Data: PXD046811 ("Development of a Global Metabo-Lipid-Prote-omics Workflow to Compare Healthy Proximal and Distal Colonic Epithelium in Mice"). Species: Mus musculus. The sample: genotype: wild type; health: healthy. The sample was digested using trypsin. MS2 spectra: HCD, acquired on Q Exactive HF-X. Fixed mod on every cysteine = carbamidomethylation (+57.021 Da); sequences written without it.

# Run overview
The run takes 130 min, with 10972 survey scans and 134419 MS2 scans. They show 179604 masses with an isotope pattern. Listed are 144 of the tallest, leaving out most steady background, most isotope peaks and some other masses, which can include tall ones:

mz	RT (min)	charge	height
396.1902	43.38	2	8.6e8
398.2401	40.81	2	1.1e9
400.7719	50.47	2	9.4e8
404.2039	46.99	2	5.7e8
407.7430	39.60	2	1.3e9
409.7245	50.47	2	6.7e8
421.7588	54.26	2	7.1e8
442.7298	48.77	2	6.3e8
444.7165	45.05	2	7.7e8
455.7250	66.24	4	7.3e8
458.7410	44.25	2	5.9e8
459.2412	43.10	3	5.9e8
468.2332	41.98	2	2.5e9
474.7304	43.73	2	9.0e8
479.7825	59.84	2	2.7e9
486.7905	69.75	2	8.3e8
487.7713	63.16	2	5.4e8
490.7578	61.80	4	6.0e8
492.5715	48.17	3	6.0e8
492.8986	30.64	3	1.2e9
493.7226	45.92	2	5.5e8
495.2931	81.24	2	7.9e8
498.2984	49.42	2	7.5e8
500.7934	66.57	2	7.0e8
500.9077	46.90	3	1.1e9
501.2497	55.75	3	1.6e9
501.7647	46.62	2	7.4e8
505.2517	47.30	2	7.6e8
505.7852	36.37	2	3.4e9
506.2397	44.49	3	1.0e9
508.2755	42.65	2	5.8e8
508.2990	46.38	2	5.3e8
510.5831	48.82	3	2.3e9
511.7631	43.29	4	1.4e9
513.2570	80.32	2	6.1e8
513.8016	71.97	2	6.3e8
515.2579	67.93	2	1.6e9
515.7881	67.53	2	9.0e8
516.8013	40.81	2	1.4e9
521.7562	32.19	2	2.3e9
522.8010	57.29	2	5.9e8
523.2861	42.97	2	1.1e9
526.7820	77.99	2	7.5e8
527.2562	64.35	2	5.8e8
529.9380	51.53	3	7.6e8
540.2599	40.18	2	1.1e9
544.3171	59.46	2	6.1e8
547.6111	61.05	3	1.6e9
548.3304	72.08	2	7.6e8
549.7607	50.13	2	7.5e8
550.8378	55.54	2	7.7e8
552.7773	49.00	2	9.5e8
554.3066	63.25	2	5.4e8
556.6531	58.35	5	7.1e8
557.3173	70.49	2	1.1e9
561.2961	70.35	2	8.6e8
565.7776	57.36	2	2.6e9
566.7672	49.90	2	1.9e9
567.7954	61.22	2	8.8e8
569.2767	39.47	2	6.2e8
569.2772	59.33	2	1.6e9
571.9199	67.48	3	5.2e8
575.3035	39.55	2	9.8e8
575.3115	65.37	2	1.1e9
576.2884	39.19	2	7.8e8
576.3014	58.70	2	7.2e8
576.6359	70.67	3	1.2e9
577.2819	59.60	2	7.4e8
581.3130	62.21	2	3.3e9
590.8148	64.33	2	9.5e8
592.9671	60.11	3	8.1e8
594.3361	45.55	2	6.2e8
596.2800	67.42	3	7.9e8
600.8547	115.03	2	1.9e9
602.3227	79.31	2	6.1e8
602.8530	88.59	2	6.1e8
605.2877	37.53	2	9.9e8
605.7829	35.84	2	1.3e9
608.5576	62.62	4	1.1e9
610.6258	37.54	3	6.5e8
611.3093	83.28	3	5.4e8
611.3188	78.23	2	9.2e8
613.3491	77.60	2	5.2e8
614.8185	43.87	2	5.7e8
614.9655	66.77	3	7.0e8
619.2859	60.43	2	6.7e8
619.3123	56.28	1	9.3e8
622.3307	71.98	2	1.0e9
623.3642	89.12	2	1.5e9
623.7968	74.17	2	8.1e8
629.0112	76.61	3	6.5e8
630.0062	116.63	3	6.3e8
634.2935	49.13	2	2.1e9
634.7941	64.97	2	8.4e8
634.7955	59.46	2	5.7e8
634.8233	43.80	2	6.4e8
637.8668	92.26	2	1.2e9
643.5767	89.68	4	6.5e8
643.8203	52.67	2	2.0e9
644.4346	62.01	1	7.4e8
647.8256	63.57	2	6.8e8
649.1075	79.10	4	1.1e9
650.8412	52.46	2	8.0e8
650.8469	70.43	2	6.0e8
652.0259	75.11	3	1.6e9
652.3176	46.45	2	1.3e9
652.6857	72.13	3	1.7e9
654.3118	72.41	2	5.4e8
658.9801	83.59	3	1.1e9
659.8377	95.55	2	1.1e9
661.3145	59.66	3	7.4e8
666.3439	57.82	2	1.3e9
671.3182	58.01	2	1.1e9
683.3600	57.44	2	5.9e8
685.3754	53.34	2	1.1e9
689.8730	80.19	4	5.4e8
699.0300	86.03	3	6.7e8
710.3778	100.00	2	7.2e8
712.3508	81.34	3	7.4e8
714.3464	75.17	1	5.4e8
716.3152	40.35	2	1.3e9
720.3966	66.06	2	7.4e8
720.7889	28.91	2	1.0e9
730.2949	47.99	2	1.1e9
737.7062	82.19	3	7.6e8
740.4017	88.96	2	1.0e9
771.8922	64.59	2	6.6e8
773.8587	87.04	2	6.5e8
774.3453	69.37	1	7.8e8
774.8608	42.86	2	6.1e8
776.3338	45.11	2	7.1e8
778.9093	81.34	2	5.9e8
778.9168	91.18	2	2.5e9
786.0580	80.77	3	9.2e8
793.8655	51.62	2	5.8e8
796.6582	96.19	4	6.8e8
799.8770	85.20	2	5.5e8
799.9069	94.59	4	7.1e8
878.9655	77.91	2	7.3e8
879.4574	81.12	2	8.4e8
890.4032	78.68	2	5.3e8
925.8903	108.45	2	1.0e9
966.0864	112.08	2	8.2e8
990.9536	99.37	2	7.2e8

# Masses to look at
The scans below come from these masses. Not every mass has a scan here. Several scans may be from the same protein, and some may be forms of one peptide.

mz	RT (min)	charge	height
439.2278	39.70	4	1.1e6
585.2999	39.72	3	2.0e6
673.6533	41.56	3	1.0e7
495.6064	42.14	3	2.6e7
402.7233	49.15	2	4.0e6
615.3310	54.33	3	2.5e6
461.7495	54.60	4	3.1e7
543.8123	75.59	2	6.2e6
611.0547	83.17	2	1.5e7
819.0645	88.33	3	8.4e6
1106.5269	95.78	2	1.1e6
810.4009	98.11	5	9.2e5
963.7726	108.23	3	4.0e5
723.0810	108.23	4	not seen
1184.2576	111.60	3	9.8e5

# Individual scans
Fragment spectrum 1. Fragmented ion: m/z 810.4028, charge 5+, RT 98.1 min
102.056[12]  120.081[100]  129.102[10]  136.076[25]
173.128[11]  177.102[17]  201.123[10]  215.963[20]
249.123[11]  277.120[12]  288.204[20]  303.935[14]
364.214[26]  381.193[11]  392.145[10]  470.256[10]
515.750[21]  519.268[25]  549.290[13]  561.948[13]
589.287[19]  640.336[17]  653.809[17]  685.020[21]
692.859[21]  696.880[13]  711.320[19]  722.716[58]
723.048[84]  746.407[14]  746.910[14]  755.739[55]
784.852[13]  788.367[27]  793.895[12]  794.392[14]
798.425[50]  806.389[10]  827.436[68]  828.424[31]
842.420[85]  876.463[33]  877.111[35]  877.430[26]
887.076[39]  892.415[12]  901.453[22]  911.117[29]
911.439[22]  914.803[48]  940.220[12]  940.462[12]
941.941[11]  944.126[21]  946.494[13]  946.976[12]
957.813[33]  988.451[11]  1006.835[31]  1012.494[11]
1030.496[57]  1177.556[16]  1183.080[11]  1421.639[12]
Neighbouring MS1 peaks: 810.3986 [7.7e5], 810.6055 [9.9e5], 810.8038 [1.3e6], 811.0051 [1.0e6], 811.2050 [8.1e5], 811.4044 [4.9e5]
Peak identities: y2 +LR (288.204), y6++ (364.214), y8++ +PD (470.256), y10++ +GT (549.290), y13++ +SSL (692.859), y15++ +SD (793.895), y16++ +P (842.420), y16+++ (561.948), y19+++ +NRV (685.020), y20+++ +I (722.716), y21+++ +V (755.739), y22+++ +Q (798.425), y23+++ +S (827.436), y24+++ +F (876.463), y25+++ +D (914.803), y26+++ +E (957.813), y27+++ +F (1006.835), b5 (519.268), b8 +PGD (788.367), b9 +L (901.453), b10 +E (1030.496), b10++ (515.750), b11 +F (1177.556), b11++ (589.287), b12++ +E (653.809), b13 +D (1421.639), b13++ (711.320), b14++ +F (784.852), b17++ +SQV (941.941), b21++ (1183.080), y12-H2O++ (640.336), b10-H2O (1012.494), internal SL-CO (173.128), internal SL (201.123), internal EF-CO (249.123), internal EF (277.120), internal FED (392.145), immonium E (102.056), immonium F (120.081), y20+++ iso1 (723.048), y15++ iso1 (794.392)
Sequences that fit:
1. SGFARPGDLEFEDFSQVINRVPSDSSLGTPDGRPELR	secure, 99%

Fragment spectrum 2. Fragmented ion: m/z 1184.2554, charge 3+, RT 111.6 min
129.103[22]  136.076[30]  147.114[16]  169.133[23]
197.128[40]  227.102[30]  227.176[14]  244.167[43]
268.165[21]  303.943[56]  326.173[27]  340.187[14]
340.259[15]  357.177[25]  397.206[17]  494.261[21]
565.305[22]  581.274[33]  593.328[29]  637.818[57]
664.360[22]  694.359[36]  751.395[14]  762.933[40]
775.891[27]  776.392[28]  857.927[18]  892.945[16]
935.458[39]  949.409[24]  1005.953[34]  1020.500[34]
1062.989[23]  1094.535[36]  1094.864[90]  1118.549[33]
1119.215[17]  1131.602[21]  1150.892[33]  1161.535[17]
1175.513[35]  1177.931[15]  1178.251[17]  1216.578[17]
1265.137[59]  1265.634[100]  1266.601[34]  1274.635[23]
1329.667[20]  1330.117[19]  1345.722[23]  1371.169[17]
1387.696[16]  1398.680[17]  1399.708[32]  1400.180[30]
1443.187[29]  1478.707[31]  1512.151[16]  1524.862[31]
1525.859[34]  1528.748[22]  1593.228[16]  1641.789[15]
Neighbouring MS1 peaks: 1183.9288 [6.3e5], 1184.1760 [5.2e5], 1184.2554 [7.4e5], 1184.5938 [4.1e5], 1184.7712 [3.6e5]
Peak identities: y1 +K (147.114), y22++ (1265.137), y24++ +PD (1371.169), y25++ +G (1399.708), y26++ +S (1443.187), y27++ +A (1478.707), y30+++ +PEV (1094.535), b2 +VP (197.128), b3 +A (268.165), b5 +PE (494.261), b6 +V (593.328), b7 +A (664.360), b8 +S (751.395), b11 +GPD (1020.500), b23++ (1216.578), b25++ +LI (1329.667), y1-H2O (129.103), b27-NH3++ (1400.180), a2 (169.133), precursor-NH3+++ (1177.931), internal PEV (326.173), internal APEV (397.206), y30+++ iso1 (1094.864), y22++ iso1 (1265.634)
Sequences that fit:
1. VPAPEVASGPDPEEEIRMDLSPDLISACLALEK selected as M+2	probable, 90%

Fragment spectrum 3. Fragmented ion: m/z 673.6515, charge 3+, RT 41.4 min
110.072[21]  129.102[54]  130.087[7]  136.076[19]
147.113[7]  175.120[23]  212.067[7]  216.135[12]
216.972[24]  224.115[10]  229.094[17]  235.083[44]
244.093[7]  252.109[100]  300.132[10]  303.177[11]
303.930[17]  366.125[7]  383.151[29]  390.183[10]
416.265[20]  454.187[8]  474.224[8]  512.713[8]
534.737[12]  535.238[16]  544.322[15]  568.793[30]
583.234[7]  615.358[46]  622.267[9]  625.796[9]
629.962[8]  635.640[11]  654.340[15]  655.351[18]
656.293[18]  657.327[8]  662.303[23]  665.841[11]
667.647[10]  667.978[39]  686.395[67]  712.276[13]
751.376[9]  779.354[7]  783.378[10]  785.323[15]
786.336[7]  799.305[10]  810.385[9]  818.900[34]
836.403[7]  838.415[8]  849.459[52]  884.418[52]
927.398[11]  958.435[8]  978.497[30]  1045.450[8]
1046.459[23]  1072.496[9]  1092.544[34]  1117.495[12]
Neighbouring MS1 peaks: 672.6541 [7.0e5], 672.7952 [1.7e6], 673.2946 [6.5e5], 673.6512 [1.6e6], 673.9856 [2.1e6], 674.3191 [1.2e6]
Peak identities: y1 +R (175.120), y2 +Q (303.177), y3 +L (416.265), y4 +Q (544.322), y5 +A (615.358), y6 +A (686.395), y7 +Y (849.459), y8 +E (978.497), y9 +N (1092.544), y11++ +SK (654.340), y13++ +EE (783.378), y14++ +A (818.900), y15++ +M (884.418), y16+++ +H (635.640), b2 +NH (252.109), b3 +M (383.151), b4 +A (454.187), b5 +E (583.234), b6 +E (712.276), b7 +S (799.305), b8 +K (927.398), y14-NH3++ (810.385), b2-NH3 (235.083), b3-NH3 (366.125), b9-NH3++ (512.713), a2 (224.115), precursor-H2O+++ (667.647), precursor-NH3+++ (667.978), internal SK (216.135), internal NE (244.093), immonium H (110.072), immonium Y (136.076)
Sequences that fit:
1. NHMAEESKNEYAAQLQR	secure, 99%

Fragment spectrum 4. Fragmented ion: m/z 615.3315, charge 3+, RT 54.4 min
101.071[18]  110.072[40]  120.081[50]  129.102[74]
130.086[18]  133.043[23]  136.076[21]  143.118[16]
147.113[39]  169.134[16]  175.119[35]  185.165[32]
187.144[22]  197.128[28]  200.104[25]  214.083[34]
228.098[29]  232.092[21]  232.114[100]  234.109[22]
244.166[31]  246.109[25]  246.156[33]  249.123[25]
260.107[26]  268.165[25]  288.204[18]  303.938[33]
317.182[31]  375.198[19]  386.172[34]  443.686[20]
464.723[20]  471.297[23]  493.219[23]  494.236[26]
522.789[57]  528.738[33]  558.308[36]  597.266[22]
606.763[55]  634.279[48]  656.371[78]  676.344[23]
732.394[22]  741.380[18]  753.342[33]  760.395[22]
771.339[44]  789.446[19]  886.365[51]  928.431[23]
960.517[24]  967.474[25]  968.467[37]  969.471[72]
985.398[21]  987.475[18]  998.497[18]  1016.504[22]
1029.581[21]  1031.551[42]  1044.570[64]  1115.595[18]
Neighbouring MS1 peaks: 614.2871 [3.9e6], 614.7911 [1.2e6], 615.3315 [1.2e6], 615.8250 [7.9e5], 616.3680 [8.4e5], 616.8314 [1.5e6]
Peak identities: y1 +R (175.119), y7 (789.446), y10 +PSA (1044.570), y10++ (522.789), y11 +A (1115.595), y11++ (558.308), y13++ +PV (656.371), b3 +SSG (232.092), b3-H2O (214.083), immonium H (110.072)
Sequences that fit:
1. SSGLSTPVAPSAGHLAHVR	probable, 90%

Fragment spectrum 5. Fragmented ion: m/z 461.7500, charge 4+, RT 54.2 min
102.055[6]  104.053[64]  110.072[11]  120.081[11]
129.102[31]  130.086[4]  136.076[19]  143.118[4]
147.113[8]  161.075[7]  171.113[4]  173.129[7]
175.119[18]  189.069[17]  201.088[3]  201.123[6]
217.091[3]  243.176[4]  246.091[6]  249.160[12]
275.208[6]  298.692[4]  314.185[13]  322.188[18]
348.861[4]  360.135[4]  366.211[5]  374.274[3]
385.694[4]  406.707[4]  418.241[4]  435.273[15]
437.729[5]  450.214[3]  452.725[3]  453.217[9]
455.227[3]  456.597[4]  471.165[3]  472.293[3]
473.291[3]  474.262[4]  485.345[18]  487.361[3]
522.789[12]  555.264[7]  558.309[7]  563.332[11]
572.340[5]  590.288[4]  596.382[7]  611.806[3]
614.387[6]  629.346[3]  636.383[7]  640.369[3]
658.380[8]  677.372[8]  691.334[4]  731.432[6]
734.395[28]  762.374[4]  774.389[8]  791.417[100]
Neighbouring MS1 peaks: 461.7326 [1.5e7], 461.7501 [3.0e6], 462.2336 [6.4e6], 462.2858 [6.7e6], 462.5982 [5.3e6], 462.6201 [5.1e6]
Same neutral mass as scan 4, at another charge and at about the same time. Shared peaks include scan 4's y1, y10++ and y11++.
Peak identities: y1 +R (175.119), y9++ (474.262), y10++ +P (522.789), y10+++ (348.861), y11++ +A (558.309), immonium H (110.072)
Sequences that fit:
1. SSGLSTPVAPSAGHLAHVR	uncertain, 60%
2. something else	uncertain, 40%

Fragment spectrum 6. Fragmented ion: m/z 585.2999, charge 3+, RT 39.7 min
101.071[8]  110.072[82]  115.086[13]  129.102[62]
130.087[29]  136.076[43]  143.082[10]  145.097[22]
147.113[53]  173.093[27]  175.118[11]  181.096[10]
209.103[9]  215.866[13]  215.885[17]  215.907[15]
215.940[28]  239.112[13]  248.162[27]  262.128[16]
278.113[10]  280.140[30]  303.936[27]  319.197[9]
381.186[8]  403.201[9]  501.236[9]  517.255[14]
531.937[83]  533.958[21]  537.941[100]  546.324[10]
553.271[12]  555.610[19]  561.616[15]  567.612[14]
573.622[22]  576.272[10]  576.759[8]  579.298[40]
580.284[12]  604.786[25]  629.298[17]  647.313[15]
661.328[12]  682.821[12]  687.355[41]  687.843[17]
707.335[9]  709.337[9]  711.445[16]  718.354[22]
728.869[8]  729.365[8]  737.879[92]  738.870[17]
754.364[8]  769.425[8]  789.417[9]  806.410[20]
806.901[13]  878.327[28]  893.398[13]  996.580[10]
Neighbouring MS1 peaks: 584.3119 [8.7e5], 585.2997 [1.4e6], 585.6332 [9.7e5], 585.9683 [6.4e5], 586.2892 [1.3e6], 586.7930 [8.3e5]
Peak identities: y1 +K (147.113), y2 +T (248.162), y3 +A (319.197), y5 +IN (546.324), y7 +QD (789.417), y12++ (687.355), y13++ +T (737.879), y14++ +H (806.410), y14+++ (537.941), b2 +AA (143.082), b3 +H (280.140), b4 +T (381.186), b11++ (604.786), b12++ +I (661.328), b13++ +N (718.354), y1-H2O (129.102), y1-NH3 (130.087), y13-H2O++ (728.869), y13-NH3++ (729.365), b3-H2O (262.128), a2 (115.086), precursor-H2O+++ (579.298), internal TA-CO (145.097), internal TA (173.093), internal AH (209.103), internal HT (239.112), immonium Q (101.071), immonium H (110.072)
Sequences that fit:
1. AAHTAERLDQDINATK	secure, 99%

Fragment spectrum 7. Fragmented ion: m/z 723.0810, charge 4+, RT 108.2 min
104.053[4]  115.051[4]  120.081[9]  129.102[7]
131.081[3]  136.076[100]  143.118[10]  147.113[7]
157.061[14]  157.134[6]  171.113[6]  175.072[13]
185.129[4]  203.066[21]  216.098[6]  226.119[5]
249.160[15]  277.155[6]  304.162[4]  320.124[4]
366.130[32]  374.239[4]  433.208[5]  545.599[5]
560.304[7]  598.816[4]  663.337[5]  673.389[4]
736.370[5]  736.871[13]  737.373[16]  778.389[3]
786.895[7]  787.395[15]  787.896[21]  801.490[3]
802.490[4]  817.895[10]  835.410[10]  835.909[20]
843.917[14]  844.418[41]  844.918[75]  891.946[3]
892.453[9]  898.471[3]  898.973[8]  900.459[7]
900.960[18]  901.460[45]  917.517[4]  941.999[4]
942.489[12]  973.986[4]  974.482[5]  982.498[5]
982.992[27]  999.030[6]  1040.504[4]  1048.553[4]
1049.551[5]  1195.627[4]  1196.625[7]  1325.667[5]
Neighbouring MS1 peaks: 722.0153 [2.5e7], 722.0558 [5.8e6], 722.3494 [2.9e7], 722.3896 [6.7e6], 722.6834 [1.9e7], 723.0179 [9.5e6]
Peak identities: y2 +ER (304.162), y13++ (817.895), y13+++ (545.599), b17-NH3++ (1040.504), a2 (216.098), immonium M (104.053), immonium F (120.081), immonium Y (136.076)
Sequences that fit:
1. DQAHFYFSQMPQIFDKLQDMDER	uncertain, 60%
2. something else	uncertain, 40%

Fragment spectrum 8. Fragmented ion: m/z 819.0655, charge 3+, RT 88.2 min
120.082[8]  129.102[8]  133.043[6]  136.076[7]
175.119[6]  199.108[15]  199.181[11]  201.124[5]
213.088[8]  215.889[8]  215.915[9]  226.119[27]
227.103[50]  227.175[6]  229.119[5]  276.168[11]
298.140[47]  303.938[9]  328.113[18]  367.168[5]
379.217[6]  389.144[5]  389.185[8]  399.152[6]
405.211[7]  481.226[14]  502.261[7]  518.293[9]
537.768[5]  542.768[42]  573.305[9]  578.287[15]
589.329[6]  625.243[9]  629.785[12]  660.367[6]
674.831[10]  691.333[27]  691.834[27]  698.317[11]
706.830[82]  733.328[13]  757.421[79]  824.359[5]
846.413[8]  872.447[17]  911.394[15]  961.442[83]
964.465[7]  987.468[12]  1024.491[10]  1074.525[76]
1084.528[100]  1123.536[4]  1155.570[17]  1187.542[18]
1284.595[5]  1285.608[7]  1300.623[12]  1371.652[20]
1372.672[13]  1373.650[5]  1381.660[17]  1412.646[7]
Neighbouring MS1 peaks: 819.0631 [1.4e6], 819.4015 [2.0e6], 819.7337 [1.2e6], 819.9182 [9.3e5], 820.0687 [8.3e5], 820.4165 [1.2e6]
Peak identities: y1 +R (175.119), y2 +T (276.168), y3 +E (405.211), y4 +L (518.293), y5 +A (589.329), y6 +A (660.367), y7 +P (757.421), y7++ (379.217), y8 +D (872.447), y9 +D (987.468), y10 +P (1084.528), y10++ (542.768), y11 +A (1155.570), y11++ (578.287), y12 +E (1284.595), y13 +P (1381.660), y13++ (691.333), b5 (573.305), b6 +C (733.328), b6++ (367.168), b7 +L (846.413), b8 +D (961.442), b8++ (481.226), b9 +L (1074.525), b9++ (537.768), b11 +PE (1300.623), b12 +A (1371.652), internal PE-CO (199.108), internal LD-CO (201.124), internal PD (213.088), internal PE (227.103), internal LD (229.119), internal PEA (298.140), internal PDD (328.113), internal APDD (399.152), internal PEAPDD (625.243), immonium C(cam) (133.043), y13++ iso1 (691.834), y12 iso1 (1285.608)
Sequences that fit:
1. SRSELCLDLPEAPDDPAALETR	secure, 99%

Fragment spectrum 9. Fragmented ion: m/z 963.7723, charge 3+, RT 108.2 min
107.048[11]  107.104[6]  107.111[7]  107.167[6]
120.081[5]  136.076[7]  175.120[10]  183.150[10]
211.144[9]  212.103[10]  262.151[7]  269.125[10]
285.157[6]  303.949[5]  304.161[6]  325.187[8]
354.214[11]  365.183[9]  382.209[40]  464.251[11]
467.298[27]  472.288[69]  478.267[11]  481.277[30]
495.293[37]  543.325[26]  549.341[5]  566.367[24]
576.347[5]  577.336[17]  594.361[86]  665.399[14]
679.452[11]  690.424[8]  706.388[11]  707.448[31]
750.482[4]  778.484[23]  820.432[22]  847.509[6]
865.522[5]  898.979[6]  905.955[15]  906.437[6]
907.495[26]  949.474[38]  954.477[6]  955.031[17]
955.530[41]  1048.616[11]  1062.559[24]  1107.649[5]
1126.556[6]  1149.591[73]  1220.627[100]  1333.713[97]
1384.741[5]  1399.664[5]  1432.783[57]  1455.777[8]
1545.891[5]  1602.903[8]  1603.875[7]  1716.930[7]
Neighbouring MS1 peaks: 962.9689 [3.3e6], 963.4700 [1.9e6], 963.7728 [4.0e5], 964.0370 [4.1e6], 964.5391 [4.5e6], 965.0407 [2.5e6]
Peak identities: y1 +R (175.120), y2 +E (304.161), immonium F (120.081), immonium Y (136.076)
Sequences that fit:
1. DQAHFYFSQMPQIFDKLQDMDER	uncertain, 60%
2. something else	uncertain, 40%
Likely also present: LPNGLVIASLENYAPLSR [z=2] - b2 (211.144), y2 (262.151), b3 (325.187), b4 (382.209), y4 (472.288), b5 (495.293), y5 (543.325), b6 (594.361), y6 (706.388), b7 (707.448), b8 (778.484), y7 (820.432), y8 (949.474), y9 (1062.559), y10 (1149.591), y11 (1220.627), y12 (1333.713), b13 (1384.741), y13 (1432.783), b14 (1455.777), y16 (1716.930)

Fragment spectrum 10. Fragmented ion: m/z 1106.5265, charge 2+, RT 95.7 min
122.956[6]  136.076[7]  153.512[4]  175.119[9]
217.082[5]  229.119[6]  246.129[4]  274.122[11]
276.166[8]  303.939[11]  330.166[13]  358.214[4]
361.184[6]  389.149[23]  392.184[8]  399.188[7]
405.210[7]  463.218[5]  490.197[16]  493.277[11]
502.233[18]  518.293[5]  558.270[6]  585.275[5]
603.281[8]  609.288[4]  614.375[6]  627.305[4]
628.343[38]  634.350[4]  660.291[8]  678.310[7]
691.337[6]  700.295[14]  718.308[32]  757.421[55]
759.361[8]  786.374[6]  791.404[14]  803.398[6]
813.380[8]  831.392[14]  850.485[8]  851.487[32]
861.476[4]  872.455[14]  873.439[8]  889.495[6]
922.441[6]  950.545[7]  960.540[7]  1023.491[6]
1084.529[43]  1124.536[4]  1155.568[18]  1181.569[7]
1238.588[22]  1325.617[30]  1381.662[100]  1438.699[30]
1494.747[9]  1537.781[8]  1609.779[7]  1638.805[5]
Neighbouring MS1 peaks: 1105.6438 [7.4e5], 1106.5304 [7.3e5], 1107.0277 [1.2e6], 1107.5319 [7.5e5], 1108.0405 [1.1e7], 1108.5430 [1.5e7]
Against scan 8, the neutral mass is about 243.14 Da lighter. Recurring here: scan 8's y3, y4, y7, y8, y10, y11, y13 and y13++. Shifted by that mass: scan 8's b5 to 330.166 (b3 here), b6 to 490.197 (b4 here), b7 to 603.281 (b5 here), b8 to 718.308 (b6 here), b9 to 831.392 (b7 here).
Peak identities: y1 +R (175.119), y2 +T (276.166), y3 +E (405.210), y4 +L (518.293), y7 +PAA (757.421), y8 +D (872.455), y10 +PD (1084.529), y11 +A (1155.568), y13 +PE (1381.662), y13++ (691.337), y14 +L (1494.747), y15 +D (1609.779), b2 +SE (217.082), b3 +L (330.166), b4 +C (490.197), b5 +L (603.281), b6 +D (718.308), b7 +L (831.392), b5-H2O (585.275), b6-H2O (700.295), b7-H2O (813.380), a7 (803.398), internal LD (229.119), internal LC-CO (246.129), internal LC (274.122), internal CLD (389.149), internal LCLD (502.233)
Sequences that fit:
1. SELCLDLPEAPDDPAALETR	secure, 99%

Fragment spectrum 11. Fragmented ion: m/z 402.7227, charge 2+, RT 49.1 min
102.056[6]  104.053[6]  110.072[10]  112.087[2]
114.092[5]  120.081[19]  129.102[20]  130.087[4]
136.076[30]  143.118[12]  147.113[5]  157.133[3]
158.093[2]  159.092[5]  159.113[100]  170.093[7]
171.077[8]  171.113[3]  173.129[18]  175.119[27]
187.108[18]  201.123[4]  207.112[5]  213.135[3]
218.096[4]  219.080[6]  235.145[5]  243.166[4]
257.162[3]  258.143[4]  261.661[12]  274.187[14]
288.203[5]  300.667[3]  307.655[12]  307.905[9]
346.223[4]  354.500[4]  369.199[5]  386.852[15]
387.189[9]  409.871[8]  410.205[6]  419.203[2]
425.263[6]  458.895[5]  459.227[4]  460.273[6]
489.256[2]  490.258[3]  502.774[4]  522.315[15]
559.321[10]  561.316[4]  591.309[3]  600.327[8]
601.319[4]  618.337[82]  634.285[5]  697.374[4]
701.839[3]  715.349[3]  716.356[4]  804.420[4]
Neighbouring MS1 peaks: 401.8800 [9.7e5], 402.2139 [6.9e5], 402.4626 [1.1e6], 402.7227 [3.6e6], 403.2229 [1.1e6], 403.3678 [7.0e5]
Peak identities: y1 +R (175.119), y2 +V (274.187), y4 +TW (561.316), y5 +G (618.337), b2 +SV (187.108), y1-NH3 (158.093), y2-NH3 (257.162), y5-H2O (600.327), y5-H2O++ (300.667), a2 (159.113), internal VGT (258.143), immonium R-NH3 (112.087), immonium W (159.092)
Sequences that fit:
1. SVGTWVR	secure, 99%

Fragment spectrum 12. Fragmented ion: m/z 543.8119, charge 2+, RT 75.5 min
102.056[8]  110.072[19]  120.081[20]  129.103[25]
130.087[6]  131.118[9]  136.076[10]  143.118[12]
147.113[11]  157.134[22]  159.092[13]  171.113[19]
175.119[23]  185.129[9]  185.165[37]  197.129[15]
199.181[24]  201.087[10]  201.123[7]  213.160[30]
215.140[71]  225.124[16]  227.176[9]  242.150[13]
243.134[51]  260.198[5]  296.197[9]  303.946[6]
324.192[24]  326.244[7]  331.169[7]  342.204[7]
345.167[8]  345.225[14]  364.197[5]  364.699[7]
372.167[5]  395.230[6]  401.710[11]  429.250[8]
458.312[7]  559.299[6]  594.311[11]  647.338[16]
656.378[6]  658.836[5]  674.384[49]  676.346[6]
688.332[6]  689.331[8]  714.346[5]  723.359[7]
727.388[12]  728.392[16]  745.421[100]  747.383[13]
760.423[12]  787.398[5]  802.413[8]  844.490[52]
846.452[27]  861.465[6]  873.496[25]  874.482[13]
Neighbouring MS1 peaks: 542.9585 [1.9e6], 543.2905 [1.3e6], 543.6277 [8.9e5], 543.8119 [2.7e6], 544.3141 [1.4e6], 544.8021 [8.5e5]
Peak identities: y1 +R (175.119), y3 +GI (345.225), y4 +L (458.312), y6 +ES (674.384), y7 +A (745.421), y8 +V (844.490), b2 +EL (243.134), b3 +V (342.204), y6-H2O (656.378), y7-NH3 (728.392), y7-NH3++ (364.699), b2-H2O (225.124), b3-H2O (324.192), b4-H2O (395.230), a1 (102.056), a2 (215.140), internal VA-CO (143.118), internal VA (171.113), internal LV-CO (185.165), internal AE (201.087), internal SL (201.123), internal LV (213.160)
Sequences that fit:
1. ELVAESLGIR	secure, 99%

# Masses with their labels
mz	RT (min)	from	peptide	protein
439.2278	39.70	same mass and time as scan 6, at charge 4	AAHTAERLDQDINATK	Trip10
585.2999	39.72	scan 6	AAHTAERLDQDINATK	Trip10
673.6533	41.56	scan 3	NHMAEESKNEYAAQLQR	Trip10
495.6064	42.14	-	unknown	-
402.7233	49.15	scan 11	SVGTWVR	Kank2
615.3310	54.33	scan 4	SSGLSTPVAPSAGHLAHVR	Kank2
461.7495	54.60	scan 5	SSGLSTPVAPSAGHLAHVR (uncertain)	Kank2, if the peptide is right
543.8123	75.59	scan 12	ELVAESLGIR	Trip10
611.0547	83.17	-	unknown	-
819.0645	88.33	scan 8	SRSELCLDLPEAPDDPAALETR	Kank2
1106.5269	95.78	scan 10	SELCLDLPEAPDDPAALETR	Kank2
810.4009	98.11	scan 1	SGFARPGDLEFEDFSQVINRVPSDSSLGTPDGRPELR	Trip10
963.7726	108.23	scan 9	DQAHFYFSQMPQIFDKLQDMDER (uncertain)	Trip10, if the peptide is right
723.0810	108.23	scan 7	DQAHFYFSQMPQIFDKLQDMDER (uncertain)	Trip10, if the peptide is right
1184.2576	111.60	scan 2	VPAPEVASGPDPEEEIRMDLSPDLISACLALEK selected as M+2	Kank2

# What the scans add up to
- Scans 1, 3, 6 and 12: 4 peptides of Cdc42-interacting protein 4 (Trip10, Q8CJ53). These scans cover residues 88-97, 151-166, 180-196 and 274-310 of its 603 residues. Scans 7 and 9 may belong here too.
- Scans 2, 4, 8, 10 and 11: 5 peptides of KN motif and ankyrin repeat domain-containing protein 2 (Kank2, Q8BX02). These scans cover residues 173-191, 246-274 and 563-595 of its 843 residues. Scan 5 may belong here too.